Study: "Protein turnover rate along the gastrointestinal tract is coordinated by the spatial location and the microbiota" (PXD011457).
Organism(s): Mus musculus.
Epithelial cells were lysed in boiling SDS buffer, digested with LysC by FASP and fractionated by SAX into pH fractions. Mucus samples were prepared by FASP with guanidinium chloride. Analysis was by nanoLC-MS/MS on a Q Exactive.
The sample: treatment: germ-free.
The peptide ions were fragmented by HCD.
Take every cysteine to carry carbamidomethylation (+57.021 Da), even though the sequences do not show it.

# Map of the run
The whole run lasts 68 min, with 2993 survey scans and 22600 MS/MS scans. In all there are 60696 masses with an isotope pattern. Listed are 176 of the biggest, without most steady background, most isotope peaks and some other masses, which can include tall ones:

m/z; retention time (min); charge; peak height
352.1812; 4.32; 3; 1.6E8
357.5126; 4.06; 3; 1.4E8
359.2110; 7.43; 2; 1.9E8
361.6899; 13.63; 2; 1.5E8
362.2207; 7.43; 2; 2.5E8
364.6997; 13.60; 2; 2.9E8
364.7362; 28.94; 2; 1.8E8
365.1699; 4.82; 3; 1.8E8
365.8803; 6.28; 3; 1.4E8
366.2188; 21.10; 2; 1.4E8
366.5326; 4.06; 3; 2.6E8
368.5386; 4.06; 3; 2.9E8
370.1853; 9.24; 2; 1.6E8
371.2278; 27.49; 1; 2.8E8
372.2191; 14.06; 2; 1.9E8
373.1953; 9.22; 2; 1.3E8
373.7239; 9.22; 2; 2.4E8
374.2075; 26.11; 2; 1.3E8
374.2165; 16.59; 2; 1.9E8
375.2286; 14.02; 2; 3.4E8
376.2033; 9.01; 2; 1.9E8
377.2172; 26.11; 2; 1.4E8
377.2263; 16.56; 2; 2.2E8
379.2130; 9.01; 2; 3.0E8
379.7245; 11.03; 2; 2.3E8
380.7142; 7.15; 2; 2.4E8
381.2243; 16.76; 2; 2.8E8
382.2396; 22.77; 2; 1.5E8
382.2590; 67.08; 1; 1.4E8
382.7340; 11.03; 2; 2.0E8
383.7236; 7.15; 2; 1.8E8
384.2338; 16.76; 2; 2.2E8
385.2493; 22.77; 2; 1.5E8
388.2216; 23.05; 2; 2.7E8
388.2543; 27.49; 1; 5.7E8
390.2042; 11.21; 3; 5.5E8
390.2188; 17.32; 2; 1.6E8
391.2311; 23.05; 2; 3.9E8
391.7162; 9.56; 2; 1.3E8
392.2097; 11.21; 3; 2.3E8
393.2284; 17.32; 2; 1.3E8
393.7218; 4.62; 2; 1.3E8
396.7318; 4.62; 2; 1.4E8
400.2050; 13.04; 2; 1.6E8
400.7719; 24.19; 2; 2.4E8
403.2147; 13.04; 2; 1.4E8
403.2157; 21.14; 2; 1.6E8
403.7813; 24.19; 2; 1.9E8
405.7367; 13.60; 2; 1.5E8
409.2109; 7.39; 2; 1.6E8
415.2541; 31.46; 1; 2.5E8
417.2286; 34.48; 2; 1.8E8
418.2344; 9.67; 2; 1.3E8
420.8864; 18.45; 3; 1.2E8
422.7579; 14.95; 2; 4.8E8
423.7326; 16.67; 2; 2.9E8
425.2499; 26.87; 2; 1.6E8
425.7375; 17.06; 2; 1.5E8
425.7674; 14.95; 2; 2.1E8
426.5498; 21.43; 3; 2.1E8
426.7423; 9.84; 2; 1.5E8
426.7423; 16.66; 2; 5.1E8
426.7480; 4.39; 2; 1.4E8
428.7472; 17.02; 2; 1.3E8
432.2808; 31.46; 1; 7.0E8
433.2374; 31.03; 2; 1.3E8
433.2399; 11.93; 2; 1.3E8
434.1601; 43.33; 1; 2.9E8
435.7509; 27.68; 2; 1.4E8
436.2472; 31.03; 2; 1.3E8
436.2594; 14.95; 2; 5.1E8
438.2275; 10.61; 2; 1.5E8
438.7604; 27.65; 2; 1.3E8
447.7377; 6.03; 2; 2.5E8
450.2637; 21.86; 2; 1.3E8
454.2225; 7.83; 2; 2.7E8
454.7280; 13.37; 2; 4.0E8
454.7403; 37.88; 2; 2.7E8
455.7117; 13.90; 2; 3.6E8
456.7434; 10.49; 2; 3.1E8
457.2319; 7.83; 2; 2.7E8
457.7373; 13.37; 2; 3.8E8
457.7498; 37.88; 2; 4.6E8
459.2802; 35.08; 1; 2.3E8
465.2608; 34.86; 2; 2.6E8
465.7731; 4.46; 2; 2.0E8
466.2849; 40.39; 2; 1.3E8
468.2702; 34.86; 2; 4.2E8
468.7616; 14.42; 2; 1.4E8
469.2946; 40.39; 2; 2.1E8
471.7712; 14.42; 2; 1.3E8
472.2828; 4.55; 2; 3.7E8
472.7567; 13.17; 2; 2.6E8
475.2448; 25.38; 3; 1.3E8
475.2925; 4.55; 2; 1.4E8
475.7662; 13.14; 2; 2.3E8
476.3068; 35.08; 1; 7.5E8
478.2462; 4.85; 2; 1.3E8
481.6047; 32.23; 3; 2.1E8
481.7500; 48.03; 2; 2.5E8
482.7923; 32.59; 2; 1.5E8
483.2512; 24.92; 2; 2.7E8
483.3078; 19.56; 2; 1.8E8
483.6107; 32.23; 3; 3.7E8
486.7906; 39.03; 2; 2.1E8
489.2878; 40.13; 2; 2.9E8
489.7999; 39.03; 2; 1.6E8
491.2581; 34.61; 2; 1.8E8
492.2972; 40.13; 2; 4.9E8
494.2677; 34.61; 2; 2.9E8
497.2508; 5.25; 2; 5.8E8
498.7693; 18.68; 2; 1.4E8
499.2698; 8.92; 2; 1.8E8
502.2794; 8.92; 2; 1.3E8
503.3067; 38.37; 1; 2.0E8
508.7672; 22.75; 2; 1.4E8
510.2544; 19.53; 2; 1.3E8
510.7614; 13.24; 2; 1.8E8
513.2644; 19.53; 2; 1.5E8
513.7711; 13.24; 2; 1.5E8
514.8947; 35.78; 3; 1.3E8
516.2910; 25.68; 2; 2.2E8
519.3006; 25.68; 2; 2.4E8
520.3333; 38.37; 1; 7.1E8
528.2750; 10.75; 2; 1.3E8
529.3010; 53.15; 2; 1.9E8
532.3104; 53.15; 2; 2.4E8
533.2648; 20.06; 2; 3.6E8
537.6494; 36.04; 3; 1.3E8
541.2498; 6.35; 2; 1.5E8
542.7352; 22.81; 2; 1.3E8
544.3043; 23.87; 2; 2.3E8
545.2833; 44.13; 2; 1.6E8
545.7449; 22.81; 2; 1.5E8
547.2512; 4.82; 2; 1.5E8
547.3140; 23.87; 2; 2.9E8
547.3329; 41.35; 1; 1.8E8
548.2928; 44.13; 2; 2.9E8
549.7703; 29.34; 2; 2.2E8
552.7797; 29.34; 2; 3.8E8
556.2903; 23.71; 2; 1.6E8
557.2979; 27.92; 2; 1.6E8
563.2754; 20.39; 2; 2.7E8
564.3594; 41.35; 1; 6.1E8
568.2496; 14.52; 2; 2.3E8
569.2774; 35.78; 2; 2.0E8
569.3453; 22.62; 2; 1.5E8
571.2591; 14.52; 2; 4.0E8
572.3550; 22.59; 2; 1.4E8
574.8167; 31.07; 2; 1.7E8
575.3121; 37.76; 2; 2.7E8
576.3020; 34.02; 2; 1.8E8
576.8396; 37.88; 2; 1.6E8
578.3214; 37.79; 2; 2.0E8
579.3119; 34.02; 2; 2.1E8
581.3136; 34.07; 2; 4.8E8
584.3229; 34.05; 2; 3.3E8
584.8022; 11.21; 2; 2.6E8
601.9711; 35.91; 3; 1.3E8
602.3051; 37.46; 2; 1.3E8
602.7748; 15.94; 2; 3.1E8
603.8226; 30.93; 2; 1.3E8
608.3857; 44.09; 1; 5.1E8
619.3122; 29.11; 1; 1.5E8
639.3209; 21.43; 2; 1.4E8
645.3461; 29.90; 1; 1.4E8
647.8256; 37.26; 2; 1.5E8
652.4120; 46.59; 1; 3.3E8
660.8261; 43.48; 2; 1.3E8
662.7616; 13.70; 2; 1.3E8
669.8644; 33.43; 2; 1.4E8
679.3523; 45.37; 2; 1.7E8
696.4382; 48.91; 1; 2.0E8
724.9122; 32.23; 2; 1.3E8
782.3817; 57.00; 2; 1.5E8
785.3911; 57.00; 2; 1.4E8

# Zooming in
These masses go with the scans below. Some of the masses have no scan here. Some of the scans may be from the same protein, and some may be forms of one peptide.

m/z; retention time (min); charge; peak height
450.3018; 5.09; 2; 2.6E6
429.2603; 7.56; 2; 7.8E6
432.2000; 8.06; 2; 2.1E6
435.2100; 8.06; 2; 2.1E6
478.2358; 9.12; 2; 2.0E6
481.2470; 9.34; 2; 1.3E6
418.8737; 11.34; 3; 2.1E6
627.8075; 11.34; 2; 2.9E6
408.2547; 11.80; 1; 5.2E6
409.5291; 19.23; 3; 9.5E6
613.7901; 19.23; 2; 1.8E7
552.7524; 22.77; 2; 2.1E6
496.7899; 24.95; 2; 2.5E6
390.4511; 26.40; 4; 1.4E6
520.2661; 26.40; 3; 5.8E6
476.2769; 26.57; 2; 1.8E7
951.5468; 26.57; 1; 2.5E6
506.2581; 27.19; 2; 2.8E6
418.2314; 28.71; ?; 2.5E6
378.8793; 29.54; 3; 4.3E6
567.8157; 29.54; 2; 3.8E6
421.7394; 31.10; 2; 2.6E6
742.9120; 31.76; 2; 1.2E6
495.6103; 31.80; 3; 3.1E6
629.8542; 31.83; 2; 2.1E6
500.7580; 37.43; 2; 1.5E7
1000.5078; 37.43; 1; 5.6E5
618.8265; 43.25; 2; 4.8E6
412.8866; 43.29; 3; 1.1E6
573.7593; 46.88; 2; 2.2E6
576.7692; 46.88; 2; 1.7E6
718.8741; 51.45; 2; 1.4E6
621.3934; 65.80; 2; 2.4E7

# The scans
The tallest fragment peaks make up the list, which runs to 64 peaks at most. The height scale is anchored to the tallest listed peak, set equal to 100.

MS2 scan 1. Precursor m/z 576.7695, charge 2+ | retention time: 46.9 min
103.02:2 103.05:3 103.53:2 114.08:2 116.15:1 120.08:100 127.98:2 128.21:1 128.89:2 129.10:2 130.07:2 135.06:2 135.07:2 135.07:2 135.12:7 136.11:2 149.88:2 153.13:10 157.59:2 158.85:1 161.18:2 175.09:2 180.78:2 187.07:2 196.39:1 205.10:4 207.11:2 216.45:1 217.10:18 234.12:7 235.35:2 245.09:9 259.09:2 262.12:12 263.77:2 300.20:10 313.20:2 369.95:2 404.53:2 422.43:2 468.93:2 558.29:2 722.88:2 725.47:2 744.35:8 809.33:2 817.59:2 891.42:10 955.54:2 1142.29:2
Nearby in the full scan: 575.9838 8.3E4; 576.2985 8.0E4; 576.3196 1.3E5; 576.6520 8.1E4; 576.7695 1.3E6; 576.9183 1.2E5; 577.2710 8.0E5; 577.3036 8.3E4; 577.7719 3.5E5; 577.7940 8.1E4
Ion assignments:
120.08	imm. F
135.12	y(1)-H2O
136.11	y(1)-NH3
153.13	y(1)
187.07	GE internal
205.10	FG internal
234.12	a(2)
245.09	b(2)-NH3
259.09	EE internal
262.12	b(2)
300.20	y(2)
558.29	y(4)
744.35	y(6)
891.42	y(7)
Suggested sequence: FNFGEEEFK(+6), 99%
From: ATP-dependent RNA helicase DDX1 (Ddx1, Q91VR5)

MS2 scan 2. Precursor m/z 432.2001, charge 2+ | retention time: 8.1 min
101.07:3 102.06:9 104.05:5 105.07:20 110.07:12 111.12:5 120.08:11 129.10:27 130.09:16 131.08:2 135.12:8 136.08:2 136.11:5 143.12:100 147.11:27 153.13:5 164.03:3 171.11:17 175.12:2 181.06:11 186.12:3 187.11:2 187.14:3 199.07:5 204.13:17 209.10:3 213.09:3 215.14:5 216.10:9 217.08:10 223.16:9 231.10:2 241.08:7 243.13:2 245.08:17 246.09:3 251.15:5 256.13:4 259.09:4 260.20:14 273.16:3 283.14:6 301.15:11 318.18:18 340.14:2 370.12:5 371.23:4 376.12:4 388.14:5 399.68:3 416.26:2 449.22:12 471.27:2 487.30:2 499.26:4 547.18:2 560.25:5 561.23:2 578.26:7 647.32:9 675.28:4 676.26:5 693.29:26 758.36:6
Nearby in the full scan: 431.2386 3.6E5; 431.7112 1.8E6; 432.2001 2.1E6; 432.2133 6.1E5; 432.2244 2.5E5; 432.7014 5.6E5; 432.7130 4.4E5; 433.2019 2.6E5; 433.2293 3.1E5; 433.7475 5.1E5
Ion assignments:
102.06	imm. E
104.05	imm. M
129.10	y(1)-H2O
130.09	y(1)-NH3
143.12	a(2)
147.11	y(1)
171.11	b(2)
186.12	y(2)-H2O
187.11	y(2)-NH3
204.13	y(2)
217.08	DE-CO internal
245.08	DE internal
246.09	MN internal
301.15	y(3)-NH3
318.18	y(3)
376.12	DEM internal
449.22	y(4)
560.25	y(5)-H2O
561.23	y(5)-NH3
578.26	y(5)
675.28	y(6)-H2O
676.26	y(6)-NH3
693.29	y(6)
Suggested sequence: AVDEMNGK, 99%
From: Polyadenylate-binding protein 1 (Pabpc1, P29341)

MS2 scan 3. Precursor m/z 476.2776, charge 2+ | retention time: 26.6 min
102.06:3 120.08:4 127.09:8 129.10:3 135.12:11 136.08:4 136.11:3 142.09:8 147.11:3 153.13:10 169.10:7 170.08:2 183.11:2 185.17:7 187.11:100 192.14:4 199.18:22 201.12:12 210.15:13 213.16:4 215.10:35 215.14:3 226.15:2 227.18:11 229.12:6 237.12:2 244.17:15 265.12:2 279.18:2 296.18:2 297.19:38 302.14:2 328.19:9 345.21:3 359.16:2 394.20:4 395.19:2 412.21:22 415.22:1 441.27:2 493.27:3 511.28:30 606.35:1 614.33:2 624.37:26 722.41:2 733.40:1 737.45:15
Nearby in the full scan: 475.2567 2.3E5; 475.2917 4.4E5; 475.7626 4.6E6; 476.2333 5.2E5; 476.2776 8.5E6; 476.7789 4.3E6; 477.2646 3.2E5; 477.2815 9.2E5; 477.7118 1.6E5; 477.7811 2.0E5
Ion assignments:
135.12	y(1)-H2O
136.11	y(1)-NH3
153.13	y(1)
185.17	VI-CO internal
187.11	a(2)
192.14	y(2)-H2O
199.18	II-CO internal
210.15	y(2)
213.16	VI internal
215.10	b(2)
227.18	II internal
279.18	y(3)-H2O
297.19	y(3)
302.14	VDS internal
328.19	b(3)
359.16	VDSG internal
394.20	y(4)-H2O
395.19	y(4)-NH3
412.21	y(4)
415.22	IVDS internal
441.27	b(4)
493.27	y(5)-H2O
511.28	y(5)
606.35	y(6)-H2O
624.37	y(6)
737.45	y(7)
Suggested sequence: DVIIVDSGK(+6), 99%
From: Peptidyl-prolyl cis-trans isomerase B (Ppib, P24369)

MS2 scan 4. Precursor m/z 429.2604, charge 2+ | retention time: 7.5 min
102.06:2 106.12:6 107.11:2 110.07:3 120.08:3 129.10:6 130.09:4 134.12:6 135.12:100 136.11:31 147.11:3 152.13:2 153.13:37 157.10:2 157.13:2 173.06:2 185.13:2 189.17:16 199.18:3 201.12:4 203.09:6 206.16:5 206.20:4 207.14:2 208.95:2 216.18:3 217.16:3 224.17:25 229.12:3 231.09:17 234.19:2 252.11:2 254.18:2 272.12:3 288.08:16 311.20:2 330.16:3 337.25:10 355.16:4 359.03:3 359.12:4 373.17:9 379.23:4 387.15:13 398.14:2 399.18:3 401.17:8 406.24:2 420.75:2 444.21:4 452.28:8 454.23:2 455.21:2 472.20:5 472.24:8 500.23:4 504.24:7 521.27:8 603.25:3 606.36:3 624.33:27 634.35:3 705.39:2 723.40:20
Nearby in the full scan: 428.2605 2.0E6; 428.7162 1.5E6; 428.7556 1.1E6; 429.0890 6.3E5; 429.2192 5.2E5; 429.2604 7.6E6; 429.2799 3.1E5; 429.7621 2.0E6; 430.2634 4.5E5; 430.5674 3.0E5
Ion assignments:
135.12	y(1)-H2O
136.11	y(1)-NH3
153.13	y(1)
206.16	y(2)-H2O
206.20	a(2)
207.14	y(2)-NH3
216.18	b(2)-H2O
217.16	b(2)-NH3
224.17	y(2)
234.19	b(2)
272.12	VGD internal
288.08	GDD internal
337.25	y(3)
387.15	VGDD internal
401.17	GDDI internal
406.24	b(4)
420.75	p-NH3^2
452.28	y(4)
504.24	b(5)-NH3
521.27	b(5)
606.36	a(6)
624.33	y(6)
634.35	b(6)
705.39	b(7)
723.40	y(7)
Suggested sequence: K(+6)VGDDIAK(+6), 99%
From: Large ribosomal subunit protein uL11 (Rpl12, P35979)

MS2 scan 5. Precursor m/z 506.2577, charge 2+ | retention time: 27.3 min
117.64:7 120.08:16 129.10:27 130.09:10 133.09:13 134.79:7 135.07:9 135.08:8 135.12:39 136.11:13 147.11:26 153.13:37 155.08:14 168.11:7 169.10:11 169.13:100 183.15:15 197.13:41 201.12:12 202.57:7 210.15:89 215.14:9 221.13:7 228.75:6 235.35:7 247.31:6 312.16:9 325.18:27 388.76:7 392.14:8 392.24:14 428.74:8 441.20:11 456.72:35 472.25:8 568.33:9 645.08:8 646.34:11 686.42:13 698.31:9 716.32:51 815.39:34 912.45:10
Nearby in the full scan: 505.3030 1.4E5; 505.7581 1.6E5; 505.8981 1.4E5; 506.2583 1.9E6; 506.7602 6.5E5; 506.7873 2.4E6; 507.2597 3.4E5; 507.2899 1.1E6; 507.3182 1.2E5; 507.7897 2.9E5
Ion assignments:
120.08	imm. F
135.12	y(1)-H2O
136.11	y(1)-NH3
153.13	y(1)
169.13	a(2)
197.13	b(2)
210.15	y(2)
312.16	PVD internal
325.18	y(3)
392.14	DEF internal
441.20	PVDE internal
456.72	y(8)^2
472.25	y(4)
698.31	y(6)-H2O
716.32	y(6)
815.39	y(7)
912.45	y(8)
Suggested sequence: VPVDEFDGK(+6), 99%
From: ATP-dependent RNA helicase DDX1 (Ddx1, Q91VR5)

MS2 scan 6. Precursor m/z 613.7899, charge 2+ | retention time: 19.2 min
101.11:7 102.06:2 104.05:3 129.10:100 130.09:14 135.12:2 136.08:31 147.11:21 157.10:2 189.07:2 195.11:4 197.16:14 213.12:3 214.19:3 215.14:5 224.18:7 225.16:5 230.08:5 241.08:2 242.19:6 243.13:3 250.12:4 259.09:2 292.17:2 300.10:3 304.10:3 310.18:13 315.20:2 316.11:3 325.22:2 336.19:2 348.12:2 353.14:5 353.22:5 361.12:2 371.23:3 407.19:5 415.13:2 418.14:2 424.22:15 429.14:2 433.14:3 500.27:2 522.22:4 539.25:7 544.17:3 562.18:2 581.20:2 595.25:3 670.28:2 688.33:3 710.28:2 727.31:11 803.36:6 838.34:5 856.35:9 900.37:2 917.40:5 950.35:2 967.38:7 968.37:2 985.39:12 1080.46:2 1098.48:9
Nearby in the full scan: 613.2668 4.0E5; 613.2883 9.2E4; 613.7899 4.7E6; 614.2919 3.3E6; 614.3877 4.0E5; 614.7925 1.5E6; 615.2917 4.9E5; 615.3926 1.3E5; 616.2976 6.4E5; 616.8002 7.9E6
Ion assignments:
101.11	a(1)
102.06	imm. E
104.05	imm. M
129.10	y(1)-H2O
130.09	y(1)-NH3
136.08	imm. Y
147.11	y(1)
189.07	GM internal
214.19	a(2)
215.14	LE-CO internal
224.18	b(2)-H2O
225.16	b(2)-NH3
230.08	DN internal
241.08	EE-H2O internal
242.19	b(2)
243.13	LE internal
259.09	EE internal
292.17	y(2)-H2O
304.10	GMD internal
310.18	y(2)
316.11	EEG internal
353.22	b(3)-H2O
361.12	MDN internal
371.23	b(3)
407.19	y(3)-NH3
418.14	GMDN internal
424.22	y(3)
433.14	EGMD internal
500.27	b(4)
522.22	y(4)-NH3
539.25	y(4)
670.28	y(5)
688.33	b(6)
710.28	y(6)-NH3
727.31	y(6)
803.36	b(7)
838.34	y(7)-H2O
856.35	y(7)
900.37	b(8)-NH3
917.40	b(8)
967.38	y(8)-H2O
968.37	y(8)-NH3
985.39	y(8)
1080.46	b(9)
1098.48	y(9)
Suggested sequence: KLEEGMDNYK, 99%
From: Glutathione S-transferase omega-1 (Gsto1, O09131)

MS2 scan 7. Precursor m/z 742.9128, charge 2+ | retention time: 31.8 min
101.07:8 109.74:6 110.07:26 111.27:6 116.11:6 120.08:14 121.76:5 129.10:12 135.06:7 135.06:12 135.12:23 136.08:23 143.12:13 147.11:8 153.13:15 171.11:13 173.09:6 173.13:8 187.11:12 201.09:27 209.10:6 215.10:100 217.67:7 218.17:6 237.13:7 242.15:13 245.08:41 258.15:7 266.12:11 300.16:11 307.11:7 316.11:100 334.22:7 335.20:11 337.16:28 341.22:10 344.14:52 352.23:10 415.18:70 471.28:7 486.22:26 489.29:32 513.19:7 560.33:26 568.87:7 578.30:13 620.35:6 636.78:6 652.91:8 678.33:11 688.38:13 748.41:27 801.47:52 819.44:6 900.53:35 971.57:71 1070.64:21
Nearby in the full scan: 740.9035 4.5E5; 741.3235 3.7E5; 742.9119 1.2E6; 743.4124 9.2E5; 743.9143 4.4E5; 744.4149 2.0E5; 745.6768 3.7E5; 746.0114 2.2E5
Ion assignments:
101.07	imm. Q
110.07	imm. H
135.12	y(1)-H2O
143.12	AV-CO internal
153.13	y(1)
171.11	AV internal
173.09	EA-CO internal
187.11	a(2)
201.09	EA internal
209.10	AH internal
215.10	b(2)
242.15	LQ internal
245.08	DE internal
266.12	HQ internal
300.16	EAV internal
316.11	DEA internal
334.22	y(3)-H2O
335.20	y(3)-NH3
337.16	QAH internal
341.22	VLQ internal
344.14	b(3)
352.23	y(3)
415.18	b(4)
471.28	y(4)-H2O
489.29	y(4)
560.33	y(5)
688.38	y(6)
801.47	y(7)
900.53	y(8)
971.57	y(9)
1070.64	y(10)
Suggested sequence: VDEAVAVLQAHQAK(+6), 99%
From: Polyadenylate-binding protein 1 (Pabpc1, P29341)

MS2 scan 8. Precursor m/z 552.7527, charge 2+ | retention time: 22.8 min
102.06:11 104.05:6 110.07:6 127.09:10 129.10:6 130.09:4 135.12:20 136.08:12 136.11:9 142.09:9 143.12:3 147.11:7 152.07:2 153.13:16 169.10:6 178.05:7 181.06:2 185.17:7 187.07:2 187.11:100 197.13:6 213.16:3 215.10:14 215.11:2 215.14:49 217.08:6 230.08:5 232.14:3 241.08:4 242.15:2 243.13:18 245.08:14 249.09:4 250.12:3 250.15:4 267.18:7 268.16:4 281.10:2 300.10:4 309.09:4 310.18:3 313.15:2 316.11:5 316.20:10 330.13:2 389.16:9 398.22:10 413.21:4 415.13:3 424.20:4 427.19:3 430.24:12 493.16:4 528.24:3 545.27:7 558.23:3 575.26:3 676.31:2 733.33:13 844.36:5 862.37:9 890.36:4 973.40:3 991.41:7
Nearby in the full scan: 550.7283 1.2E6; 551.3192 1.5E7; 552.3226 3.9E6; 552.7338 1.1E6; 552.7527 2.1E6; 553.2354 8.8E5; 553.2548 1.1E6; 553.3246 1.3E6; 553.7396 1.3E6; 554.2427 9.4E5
Ion assignments:
102.06	imm. E
104.05	imm. M
135.12	y(1)-H2O
136.08	imm. Y
136.11	y(1)-NH3
153.13	y(1)
215.14	a(2)
243.13	b(2)
316.11	EEG internal
316.20	y(2)
413.21	y(3)-NH3
430.24	y(3)
528.24	y(4)-NH3
545.27	y(4)
676.31	y(5)
733.33	y(6)
844.36	y(7)-H2O
862.37	y(7)
973.40	y(8)-H2O
991.41	y(8)
Suggested sequence: LEEGMDNYK(+6), 99%
From: Glutathione S-transferase omega-1 (Gsto1, O09131)

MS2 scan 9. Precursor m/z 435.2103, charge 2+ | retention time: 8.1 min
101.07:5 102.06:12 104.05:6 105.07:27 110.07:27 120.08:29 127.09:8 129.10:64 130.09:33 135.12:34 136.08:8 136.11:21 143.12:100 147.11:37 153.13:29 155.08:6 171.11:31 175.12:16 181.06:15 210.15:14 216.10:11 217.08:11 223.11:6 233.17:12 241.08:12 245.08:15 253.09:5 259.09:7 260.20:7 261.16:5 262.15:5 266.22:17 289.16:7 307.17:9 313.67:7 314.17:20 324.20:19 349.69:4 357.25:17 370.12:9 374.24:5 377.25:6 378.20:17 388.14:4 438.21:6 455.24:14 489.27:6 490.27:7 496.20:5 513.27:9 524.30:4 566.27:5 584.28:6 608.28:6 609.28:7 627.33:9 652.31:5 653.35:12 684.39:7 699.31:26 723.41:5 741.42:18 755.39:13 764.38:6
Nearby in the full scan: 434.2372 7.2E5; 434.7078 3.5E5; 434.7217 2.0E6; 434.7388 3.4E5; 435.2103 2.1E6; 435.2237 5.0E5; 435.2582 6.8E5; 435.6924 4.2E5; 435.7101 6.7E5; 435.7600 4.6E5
Against scan 2, the neutral mass is about 6.02 Da heavier. The peaks in common include that scan's b(2). Moved by the same mass: that scan's y(1) to 153.13, y(2) to 210.15, y(3) to 324.20, y(4) to 455.24, y(5) to 584.28.
Ion assignments:
102.06	imm. E
104.05	imm. M
135.12	y(1)-H2O
136.11	y(1)-NH3
143.12	a(2)
153.13	y(1)
171.11	b(2)
210.15	y(2)
307.17	y(3)-NH3
324.20	y(3)
438.21	y(4)-NH3
455.24	y(4)
566.27	y(5)-H2O
584.28	y(5)
699.31	y(6)
Suggested sequence: AVDEMNGK(+6), 99%
From: Polyadenylate-binding protein 1 (Pabpc1, P29341)

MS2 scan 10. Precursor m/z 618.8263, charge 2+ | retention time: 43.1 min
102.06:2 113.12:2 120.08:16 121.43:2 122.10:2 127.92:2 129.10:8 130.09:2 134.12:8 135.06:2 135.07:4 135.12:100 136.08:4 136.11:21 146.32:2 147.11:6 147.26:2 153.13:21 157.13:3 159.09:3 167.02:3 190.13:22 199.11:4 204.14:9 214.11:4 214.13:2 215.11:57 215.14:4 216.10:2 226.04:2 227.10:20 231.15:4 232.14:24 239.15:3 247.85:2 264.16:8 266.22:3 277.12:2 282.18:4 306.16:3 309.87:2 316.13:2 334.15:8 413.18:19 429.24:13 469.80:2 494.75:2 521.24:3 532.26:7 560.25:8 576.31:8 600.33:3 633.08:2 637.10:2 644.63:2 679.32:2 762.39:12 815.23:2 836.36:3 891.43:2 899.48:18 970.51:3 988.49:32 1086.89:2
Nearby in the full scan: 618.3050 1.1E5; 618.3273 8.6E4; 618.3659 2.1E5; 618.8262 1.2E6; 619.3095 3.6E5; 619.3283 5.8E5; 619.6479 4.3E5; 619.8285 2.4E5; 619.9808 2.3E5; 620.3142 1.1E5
Ion assignments:
102.06	imm. E
120.08	imm. F
135.12	y(1)-H2O
136.11	y(1)-NH3
153.13	y(1)
159.09	imm. W
231.15	b(2)-H2O
232.14	b(2)-NH3
264.16	y(2)-H2O
282.18	y(2)
413.18	PEW internal
429.24	y(3)
494.75	y(7)^2
560.25	PEWF internal
576.31	y(4)
762.39	y(5)
836.36	PEWFFE internal
891.43	y(6)
988.49	y(7)
Suggested sequence: NK(+6)PEWFFEK(+6), 99%
From: Glutathione S-transferase omega-1 (Gsto1, O09131)

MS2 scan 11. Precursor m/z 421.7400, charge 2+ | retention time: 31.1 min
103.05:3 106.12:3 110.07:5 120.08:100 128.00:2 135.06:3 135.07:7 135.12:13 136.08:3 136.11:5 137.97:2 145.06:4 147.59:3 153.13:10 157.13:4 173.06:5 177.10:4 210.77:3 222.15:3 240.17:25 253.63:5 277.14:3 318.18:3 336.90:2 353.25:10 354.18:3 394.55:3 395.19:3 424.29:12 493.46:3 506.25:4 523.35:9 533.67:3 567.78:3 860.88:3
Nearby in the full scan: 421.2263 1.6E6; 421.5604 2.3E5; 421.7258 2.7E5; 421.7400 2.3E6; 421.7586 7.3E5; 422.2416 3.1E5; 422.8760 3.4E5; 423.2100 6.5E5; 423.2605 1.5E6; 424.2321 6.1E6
Ion assignments:
120.08	imm. F
135.12	y(1)-H2O
136.11	y(1)-NH3
145.06	a(2)
153.13	y(1)
173.06	b(2)
222.15	y(2)-H2O
240.17	y(2)
318.18	FVA internal
353.25	y(3)
424.29	y(4)
523.35	y(5)
Suggested sequence: DGFVALSK(+6), 99%
From: ATP-dependent RNA helicase DDX1 (Ddx1, Q91VR5)

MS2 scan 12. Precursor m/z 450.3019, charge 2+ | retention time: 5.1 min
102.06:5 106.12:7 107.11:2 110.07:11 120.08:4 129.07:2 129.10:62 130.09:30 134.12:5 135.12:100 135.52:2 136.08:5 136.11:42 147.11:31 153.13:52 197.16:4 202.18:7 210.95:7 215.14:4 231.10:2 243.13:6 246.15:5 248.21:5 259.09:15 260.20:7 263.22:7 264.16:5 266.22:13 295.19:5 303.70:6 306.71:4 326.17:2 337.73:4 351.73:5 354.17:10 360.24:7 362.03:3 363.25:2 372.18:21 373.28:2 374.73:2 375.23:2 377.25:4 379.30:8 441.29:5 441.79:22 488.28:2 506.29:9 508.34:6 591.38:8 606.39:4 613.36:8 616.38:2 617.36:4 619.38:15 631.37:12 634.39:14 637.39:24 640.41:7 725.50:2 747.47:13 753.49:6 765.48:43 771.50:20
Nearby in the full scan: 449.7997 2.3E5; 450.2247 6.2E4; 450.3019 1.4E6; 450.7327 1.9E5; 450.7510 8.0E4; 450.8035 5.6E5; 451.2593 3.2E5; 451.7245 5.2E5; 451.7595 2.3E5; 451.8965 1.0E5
Ion assignments:
102.06	imm. E
135.12	y(1)-H2O
136.11	y(1)-NH3
153.13	y(1)
246.15	b(2)-H2O
248.21	y(2)-H2O
264.16	b(2)
266.22	y(2)
374.73	y(7)-NH3^2
377.25	b(3)
441.79	p-NH3^2
606.39	a(6)
616.38	b(6)-H2O
617.36	b(6)-NH3
634.39	b(6)
747.47	b(7)
765.48	y(7)
Suggested sequence: K(+6)EISVAIK(+6), 99%
From: Ephrin type-A receptor 3 (Epha3, P29319)

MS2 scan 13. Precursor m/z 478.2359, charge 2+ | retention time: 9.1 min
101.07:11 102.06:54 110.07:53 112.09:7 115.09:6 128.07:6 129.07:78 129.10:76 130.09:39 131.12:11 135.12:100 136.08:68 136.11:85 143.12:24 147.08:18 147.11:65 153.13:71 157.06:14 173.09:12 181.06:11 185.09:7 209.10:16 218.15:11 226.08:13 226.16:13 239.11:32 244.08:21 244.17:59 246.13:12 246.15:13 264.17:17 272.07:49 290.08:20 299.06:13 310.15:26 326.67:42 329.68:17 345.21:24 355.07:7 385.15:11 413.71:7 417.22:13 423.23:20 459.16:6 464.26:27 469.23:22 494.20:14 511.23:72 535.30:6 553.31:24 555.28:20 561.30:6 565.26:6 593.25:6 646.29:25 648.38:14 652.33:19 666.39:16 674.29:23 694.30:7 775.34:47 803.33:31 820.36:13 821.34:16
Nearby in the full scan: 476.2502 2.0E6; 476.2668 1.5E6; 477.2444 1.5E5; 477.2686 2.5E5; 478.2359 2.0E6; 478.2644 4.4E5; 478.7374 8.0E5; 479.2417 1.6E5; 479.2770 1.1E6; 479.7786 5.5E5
Ion assignments:
102.06	a(1)
110.07	imm. H
129.10	y(1)-H2O
130.09	y(1)-NH3
147.11	y(1)
226.16	y(2)-H2O
244.17	y(2)
272.07	b(2)-H2O
290.08	b(2)
310.15	AHT internal
345.21	y(3)
385.15	b(3)-H2O
413.71	y(7)^2
423.23	LAHT internal
464.26	y(4)-H2O
469.23	p-H2O^2
535.30	y(5)-H2O
553.31	y(5)
593.25	b(5)-H2O
648.38	y(6)-H2O
666.39	y(6)
694.30	b(6)-H2O
Suggested sequence: ECLAHTPK, 99%
From: Glutathione S-transferase omega-1 (Gsto1, O09131)

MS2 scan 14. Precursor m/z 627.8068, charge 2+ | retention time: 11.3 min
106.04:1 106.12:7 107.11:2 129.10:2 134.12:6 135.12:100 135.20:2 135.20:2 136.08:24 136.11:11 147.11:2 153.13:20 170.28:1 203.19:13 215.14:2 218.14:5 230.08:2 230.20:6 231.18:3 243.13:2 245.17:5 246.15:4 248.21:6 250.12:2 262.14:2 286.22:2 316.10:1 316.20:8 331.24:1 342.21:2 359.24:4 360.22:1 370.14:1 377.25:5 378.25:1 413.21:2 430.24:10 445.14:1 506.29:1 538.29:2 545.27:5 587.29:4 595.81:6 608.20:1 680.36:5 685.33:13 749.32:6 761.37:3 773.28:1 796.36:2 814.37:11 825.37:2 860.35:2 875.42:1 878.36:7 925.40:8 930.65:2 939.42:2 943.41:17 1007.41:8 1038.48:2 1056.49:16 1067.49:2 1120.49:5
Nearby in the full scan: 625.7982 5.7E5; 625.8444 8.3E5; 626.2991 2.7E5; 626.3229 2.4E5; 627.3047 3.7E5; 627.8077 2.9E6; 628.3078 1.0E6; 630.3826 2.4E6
Against scan 8, the neutral mass is about 150.11 Da heavier. Recurring here: that scan's y(1), y(2), y(3) and y(4).
Ion assignments:
135.12	y(1)-H2O
136.08	imm. Y
136.11	y(1)-NH3
153.13	y(1)
230.20	b(2)-H2O
231.18	b(2)-NH3
248.21	b(2)
316.20	y(2)
359.24	b(3)-H2O
360.22	b(3)-NH3
377.25	b(3)
413.21	y(3)-NH3
430.24	y(3)
506.29	b(4)
545.27	y(4)
595.81	p-CH4SO^2
685.33	y(6)-CH4SO
749.32	y(6)
761.37	b(7)-CH4SO
814.37	y(7)-CH4SO
825.37	b(7)
860.35	y(7)-H2O
875.42	b(8)-CH4SO
878.36	y(7)
939.42	b(8)
943.41	y(8)-CH4SO
1007.41	y(8)
1056.49	y(9)-CH4SO
1120.49	y(9)
Suggested sequence: K(+6)LEEGM(ox)DNYK(+6), 99%
From: Glutathione S-transferase omega-1 (Gsto1, O09131)

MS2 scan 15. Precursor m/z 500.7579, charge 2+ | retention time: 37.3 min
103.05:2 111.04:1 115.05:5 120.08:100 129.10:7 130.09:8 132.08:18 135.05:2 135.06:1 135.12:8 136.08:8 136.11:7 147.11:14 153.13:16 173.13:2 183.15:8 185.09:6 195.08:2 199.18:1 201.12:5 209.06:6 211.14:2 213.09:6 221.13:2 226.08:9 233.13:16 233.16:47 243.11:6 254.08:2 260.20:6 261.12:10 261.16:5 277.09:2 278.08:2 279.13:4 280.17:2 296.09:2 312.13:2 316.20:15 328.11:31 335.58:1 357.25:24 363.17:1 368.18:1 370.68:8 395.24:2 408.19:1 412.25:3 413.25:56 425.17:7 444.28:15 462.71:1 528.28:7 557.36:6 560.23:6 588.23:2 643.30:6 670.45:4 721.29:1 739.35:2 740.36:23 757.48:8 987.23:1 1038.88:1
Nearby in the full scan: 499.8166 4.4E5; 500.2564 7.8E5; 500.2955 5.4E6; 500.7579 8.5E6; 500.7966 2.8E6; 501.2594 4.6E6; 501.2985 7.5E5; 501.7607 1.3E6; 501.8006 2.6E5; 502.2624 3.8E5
Ion assignments:
120.08	imm. F
135.12	y(1)-H2O
136.08	imm. Y
136.11	y(1)-NH3
153.13	y(1)
185.09	PD-CO internal
213.09	PD internal
233.13	PY-CO internal
233.16	a(2)
261.12	PY internal
261.16	b(2)
316.20	y(2)
328.11	PDD internal
370.68	y(6)^2
395.24	y(3)-H2O
413.25	y(3)
425.17	PDDP internal
528.28	y(4)
588.23	PDDPY internal
643.30	y(5)
740.36	y(6)
Suggested sequence: LFPDDPYK(+6), 99%
From: Glutathione S-transferase omega-1 (Gsto1, O09131)

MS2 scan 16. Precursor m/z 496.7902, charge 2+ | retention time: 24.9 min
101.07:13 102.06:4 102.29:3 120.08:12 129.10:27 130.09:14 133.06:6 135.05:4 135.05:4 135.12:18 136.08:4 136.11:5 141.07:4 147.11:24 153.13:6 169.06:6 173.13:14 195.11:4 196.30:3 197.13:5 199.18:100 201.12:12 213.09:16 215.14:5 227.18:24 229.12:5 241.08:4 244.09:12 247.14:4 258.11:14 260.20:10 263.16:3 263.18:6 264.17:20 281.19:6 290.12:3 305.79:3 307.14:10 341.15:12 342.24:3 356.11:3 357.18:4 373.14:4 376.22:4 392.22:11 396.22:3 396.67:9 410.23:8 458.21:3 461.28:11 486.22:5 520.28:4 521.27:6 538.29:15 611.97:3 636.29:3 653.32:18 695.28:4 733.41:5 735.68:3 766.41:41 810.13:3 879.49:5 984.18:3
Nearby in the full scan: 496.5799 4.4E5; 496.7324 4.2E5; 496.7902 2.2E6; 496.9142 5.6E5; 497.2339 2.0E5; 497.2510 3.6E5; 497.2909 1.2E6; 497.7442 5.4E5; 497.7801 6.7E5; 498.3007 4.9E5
Ion assignments:
101.07	imm. Q
102.06	imm. E
135.12	y(1)-H2O
136.11	y(1)-NH3
153.13	y(1)
199.18	a(2)
201.12	LD-CO internal
227.18	b(2)
229.12	LD internal
244.09	DQ internal
258.11	QE internal
263.18	y(2)-H2O
264.17	y(2)-NH3
281.19	y(2)
357.18	LDQ internal
373.14	DQE internal
392.22	y(3)-H2O
410.23	y(3)
486.22	LDQE internal
520.28	y(4)-H2O
521.27	y(4)-NH3
538.29	y(4)
636.29	y(5)-NH3
653.32	y(5)
766.41	y(6)
879.49	y(7)
Suggested sequence: LLLDQEQK(+6), 99%
From: DnaJ homolog subfamily C member 8 (Dnajc8, Q6NZB0)

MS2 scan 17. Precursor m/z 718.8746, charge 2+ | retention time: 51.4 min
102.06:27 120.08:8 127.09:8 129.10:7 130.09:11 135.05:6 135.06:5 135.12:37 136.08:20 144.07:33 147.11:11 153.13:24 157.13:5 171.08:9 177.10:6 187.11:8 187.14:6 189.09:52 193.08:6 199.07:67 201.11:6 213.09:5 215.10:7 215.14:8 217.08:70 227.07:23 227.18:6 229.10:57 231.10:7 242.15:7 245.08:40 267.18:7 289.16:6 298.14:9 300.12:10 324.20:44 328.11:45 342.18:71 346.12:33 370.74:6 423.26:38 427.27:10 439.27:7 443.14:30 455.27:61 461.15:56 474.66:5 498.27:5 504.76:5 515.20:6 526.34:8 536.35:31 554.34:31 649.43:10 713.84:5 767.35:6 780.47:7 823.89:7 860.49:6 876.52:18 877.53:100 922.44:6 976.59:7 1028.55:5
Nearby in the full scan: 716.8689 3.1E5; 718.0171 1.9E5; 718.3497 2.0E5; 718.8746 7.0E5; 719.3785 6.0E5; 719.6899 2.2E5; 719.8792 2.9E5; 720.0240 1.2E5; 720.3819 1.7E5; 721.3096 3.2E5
Ion assignments:
102.06	imm. E
135.12	y(1)-H2O
153.13	y(1)
187.11	DV-CO internal
189.09	a(2)
199.07	b(2)-H2O
201.11	PM-CO internal
213.09	TE-H2O internal
215.10	DV internal
217.08	b(2)
227.07	ED-H2O internal
227.18	IL internal
229.10	PM internal
231.10	TE internal
245.08	ED internal
267.18	y(2)
324.20	y(3)
328.11	b(3)-H2O
342.18	PMI internal
346.12	b(3)
423.26	y(4)
439.27	y(8)^2
443.14	b(4)-H2O
455.27	PMIL internal
461.15	b(4)
536.35	y(5)
554.34	PMILV internal
649.43	y(6)
780.47	y(7)
860.49	y(8)-NH3
877.53	y(8)
976.59	y(9)
Suggested sequence: DTEDVPMILVGNK(+6), 99%
From: Ras-related protein Rap-1A (Rap1a, P62835)

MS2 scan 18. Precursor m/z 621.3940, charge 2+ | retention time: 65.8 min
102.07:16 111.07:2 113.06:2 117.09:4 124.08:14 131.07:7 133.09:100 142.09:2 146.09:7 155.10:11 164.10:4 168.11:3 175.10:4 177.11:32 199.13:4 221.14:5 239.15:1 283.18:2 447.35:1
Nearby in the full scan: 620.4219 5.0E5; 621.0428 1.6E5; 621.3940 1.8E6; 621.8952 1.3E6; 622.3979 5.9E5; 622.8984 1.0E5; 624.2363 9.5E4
Ion assignments: no assignments
Suggested sequence: unidentified

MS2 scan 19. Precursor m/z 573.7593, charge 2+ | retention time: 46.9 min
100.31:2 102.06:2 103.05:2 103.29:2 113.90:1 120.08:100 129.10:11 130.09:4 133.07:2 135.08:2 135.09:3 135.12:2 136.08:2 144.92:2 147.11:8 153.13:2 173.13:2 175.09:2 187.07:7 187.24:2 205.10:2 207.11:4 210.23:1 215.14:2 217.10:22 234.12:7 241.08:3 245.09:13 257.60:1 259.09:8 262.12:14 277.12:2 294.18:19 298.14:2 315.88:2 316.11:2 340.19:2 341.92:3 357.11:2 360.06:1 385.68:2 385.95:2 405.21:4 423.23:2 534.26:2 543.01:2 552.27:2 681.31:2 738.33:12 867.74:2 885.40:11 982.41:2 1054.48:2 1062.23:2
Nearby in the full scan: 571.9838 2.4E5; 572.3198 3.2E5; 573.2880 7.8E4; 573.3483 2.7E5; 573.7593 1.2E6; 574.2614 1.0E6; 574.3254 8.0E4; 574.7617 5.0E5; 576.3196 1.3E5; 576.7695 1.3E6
Relative to scan 1, this peptide measures about 6.02 Da lighter. Recurring here: scan 1's b(2). Moved by the same mass: that scan's y(1) to 147.11, y(2) to 294.18, y(4) to 552.27, y(6) to 738.33, y(7) to 885.40.
Ion assignments:
102.06	imm. E
120.08	imm. F
129.10	y(1)-H2O
130.09	y(1)-NH3
147.11	y(1)
187.07	GE internal
205.10	FG internal
234.12	a(2)
241.08	EE-H2O internal
245.09	b(2)-NH3
259.09	EE internal
262.12	b(2)
277.12	EF internal
294.18	y(2)
316.11	GEE internal
405.21	y(3)-H2O
423.23	y(3)
534.26	y(4)-H2O
552.27	y(4)
681.31	y(5)
738.33	y(6)
885.40	y(7)
Suggested sequence: FNFGEEEFK, 99%
From: ATP-dependent RNA helicase DDX1 (Ddx1, Q91VR5)

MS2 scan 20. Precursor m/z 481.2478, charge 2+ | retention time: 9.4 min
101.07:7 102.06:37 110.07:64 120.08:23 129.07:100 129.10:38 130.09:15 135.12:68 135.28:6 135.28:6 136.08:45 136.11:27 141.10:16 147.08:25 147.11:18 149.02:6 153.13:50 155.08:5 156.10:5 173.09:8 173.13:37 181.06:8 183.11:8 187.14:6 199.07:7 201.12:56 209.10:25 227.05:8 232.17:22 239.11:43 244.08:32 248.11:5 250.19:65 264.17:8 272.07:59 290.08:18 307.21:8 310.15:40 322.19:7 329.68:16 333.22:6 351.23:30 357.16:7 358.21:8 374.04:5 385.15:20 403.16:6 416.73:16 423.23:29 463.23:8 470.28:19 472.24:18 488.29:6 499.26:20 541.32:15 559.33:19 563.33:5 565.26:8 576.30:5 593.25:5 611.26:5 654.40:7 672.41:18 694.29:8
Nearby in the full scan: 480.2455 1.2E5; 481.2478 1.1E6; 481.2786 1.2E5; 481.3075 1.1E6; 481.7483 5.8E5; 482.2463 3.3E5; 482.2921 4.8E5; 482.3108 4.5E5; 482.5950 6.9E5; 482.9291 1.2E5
Compared with scan 13, the neutral mass is about 6.02 Da heavier. Shared peaks include that scan's b(2). Moved by the same mass: that scan's y(1) to 153.13, y(2) to 250.19, y(3) to 351.23, y(5) to 559.33, y(6) to 672.41.
Ion assignments:
102.06	a(1)
110.07	imm. H
135.12	y(1)-H2O
136.11	y(1)-NH3
153.13	y(1)
232.17	y(2)-H2O
250.19	y(2)
272.07	b(2)-H2O
290.08	b(2)
310.15	AHT internal
322.19	LAH internal
333.22	y(3)-H2O
351.23	y(3)
385.15	b(3)-H2O
403.16	b(3)
416.73	y(7)^2
423.23	LAHT internal
470.28	y(4)-H2O
472.24	p-H2O^2
488.29	y(4)
541.32	y(5)-H2O
559.33	y(5)
593.25	b(5)-H2O
611.26	b(5)
654.40	y(6)-H2O
672.41	y(6)
694.29	b(6)-H2O
Suggested sequence: ECLAHTPK(+6), 99%
From: Glutathione S-transferase omega-1 (Gsto1, O09131)

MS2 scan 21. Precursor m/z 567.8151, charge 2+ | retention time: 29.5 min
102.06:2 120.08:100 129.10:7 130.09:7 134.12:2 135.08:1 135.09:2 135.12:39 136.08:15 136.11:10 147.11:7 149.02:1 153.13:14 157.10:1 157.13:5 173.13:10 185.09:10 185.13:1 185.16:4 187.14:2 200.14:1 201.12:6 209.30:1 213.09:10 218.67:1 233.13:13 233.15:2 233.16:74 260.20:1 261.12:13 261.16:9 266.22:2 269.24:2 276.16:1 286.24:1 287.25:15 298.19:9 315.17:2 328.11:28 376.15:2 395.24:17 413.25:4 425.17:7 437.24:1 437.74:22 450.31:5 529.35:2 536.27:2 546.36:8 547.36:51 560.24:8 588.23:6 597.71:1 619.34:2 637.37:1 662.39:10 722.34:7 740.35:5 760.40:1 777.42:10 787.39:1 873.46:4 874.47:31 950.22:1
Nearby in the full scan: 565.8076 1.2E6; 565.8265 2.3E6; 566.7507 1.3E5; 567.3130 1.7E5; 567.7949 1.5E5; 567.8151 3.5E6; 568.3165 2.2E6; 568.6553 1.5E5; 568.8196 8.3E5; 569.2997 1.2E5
Compared with scan 15, this peptide measures about 134.11 Da heavier. The peaks in common include that scan's b(2) and y(1). Moved by the same mass: scan 15's y(2) to 450.31 (y(3) here), y(3) to 547.36 (y(4) here), y(4) to 662.39 (y(5) here), y(5) to 777.42 (y(6) here), y(6) to 874.47 (y(7) here).
Ion assignments:
120.08	imm. F
135.12	y(1)-H2O
136.08	imm. Y
136.11	y(1)-NH3
153.13	y(1)
185.09	PD-CO internal
213.09	PD internal
233.13	PY-CO internal
233.16	a(2)
261.12	PY internal
261.16	b(2)
269.24	y(2)-H2O
287.25	y(2)
298.19	YK(+6) internal
328.11	PDD internal
376.15	DPY internal
395.24	PYK(+6) internal
425.17	PDDP internal
437.74	y(7)^2
450.31	y(3)
529.35	y(4)-H2O
547.36	y(4)
588.23	PDDPY internal
662.39	y(5)
722.34	PDDPYK(+6) internal
777.42	y(6)
874.47	y(7)
Suggested sequence: LFPDDPYK(+6)K(+6), 99%
From: Glutathione S-transferase omega-1 (Gsto1, O09131)

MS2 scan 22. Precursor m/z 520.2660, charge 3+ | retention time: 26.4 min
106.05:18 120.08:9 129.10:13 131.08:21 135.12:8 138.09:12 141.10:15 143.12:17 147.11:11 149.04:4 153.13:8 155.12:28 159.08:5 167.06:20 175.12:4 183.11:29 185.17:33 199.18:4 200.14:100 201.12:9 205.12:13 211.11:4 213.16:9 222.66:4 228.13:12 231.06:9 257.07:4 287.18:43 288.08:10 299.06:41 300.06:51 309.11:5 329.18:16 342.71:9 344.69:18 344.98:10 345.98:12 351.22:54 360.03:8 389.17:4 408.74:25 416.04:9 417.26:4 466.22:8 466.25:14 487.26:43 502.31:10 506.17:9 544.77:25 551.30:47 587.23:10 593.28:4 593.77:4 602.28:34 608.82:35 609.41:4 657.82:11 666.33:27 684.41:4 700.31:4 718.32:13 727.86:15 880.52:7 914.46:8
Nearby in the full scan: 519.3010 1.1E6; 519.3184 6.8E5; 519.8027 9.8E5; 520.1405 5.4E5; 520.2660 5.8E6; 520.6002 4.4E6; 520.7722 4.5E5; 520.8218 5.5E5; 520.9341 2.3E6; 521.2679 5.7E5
Ion assignments:
129.10	y(1)-H2O
147.11	y(1)
200.14	a(2)
211.11	b(2)-NH3
228.13	b(2)
288.08	DDG internal
342.71	y(5)-NH3^2
351.22	y(5)^2
408.74	y(6)^2
466.25	y(7)^2
551.30	y(9)^2
608.82	y(10)^2
657.82	y(11)-NH3^2
666.33	y(11)^2
684.41	y(5)-NH3
914.46	y(7)-NH3
Suggested sequence: NLDDGIDDERLRK, 99%
From: Polyadenylate-binding protein 1 (Pabpc1, P29341)

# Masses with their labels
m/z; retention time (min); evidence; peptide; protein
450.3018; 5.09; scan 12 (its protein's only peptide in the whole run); K(+6)EISVAIK(+6); Epha3 (rests on one peptide)
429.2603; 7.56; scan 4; K(+6)VGDDIAK(+6); Rpl12
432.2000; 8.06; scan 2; AVDEMNGK; Pabpc1
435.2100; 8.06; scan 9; AVDEMNGK(+6); Pabpc1
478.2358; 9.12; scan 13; ECLAHTPK; Gsto1
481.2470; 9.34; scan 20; ECLAHTPK(+6); Gsto1
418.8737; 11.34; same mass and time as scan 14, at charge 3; K(+6)LEEGM(ox)DNYK(+6); Gsto1
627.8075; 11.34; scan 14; K(+6)LEEGM(ox)DNYK(+6); Gsto1
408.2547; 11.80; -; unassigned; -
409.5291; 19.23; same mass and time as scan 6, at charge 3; KLEEGMDNYK; Gsto1
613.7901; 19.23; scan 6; KLEEGMDNYK; Gsto1
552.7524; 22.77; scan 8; LEEGMDNYK(+6); Gsto1
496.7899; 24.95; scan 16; LLLDQEQK(+6); Dnajc8
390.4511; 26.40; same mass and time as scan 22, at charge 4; NLDDGIDDERLRK; Pabpc1
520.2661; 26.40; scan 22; NLDDGIDDERLRK; Pabpc1
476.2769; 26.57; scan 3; DVIIVDSGK(+6); Ppib
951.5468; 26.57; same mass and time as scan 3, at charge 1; DVIIVDSGK(+6); Ppib
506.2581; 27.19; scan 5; VPVDEFDGK(+6); Ddx1
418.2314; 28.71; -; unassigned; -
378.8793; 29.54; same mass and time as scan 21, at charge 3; LFPDDPYK(+6)K(+6); Gsto1
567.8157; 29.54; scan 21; LFPDDPYK(+6)K(+6); Gsto1
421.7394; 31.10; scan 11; DGFVALSK(+6); Ddx1
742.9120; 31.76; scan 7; VDEAVAVLQAHQAK(+6); Pabpc1
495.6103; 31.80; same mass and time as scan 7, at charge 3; VDEAVAVLQAHQAK(+6); Pabpc1
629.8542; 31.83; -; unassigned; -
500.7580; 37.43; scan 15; LFPDDPYK(+6); Gsto1
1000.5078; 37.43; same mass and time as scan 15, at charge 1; LFPDDPYK(+6); Gsto1
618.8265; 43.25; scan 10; NK(+6)PEWFFEK(+6); Gsto1
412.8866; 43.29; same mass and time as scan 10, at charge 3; NK(+6)PEWFFEK(+6); Gsto1
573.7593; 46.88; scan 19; FNFGEEEFK; Ddx1
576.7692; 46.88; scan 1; FNFGEEEFK(+6); Ddx1
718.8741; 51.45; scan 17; DTEDVPMILVGNK(+6); Rap1a
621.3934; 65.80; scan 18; unassigned; -

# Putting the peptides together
- Scans 1, 5, 11 and 19: 3 peptides of ATP-dependent RNA helicase DDX1 (Ddx1, Q91VR5). These scans cover residues 240-248, 253-260 and 679-687 of its 740 residues.
- Scans 2, 7, 9 and 22: 3 peptides of Polyadenylate-binding protein 1 (Pabpc1, P29341). These scans cover residues 247-254, 300-312 and 607-620 of its 636 residues.
- Scans 6, 8, 10, 13, 14, 15, 20 and 21: 6 peptides of Glutathione S-transferase omega-1 (Gsto1, O09131). These scans cover residues 58-66, 102-110, 152-161 and 190-197 of its 240 residues.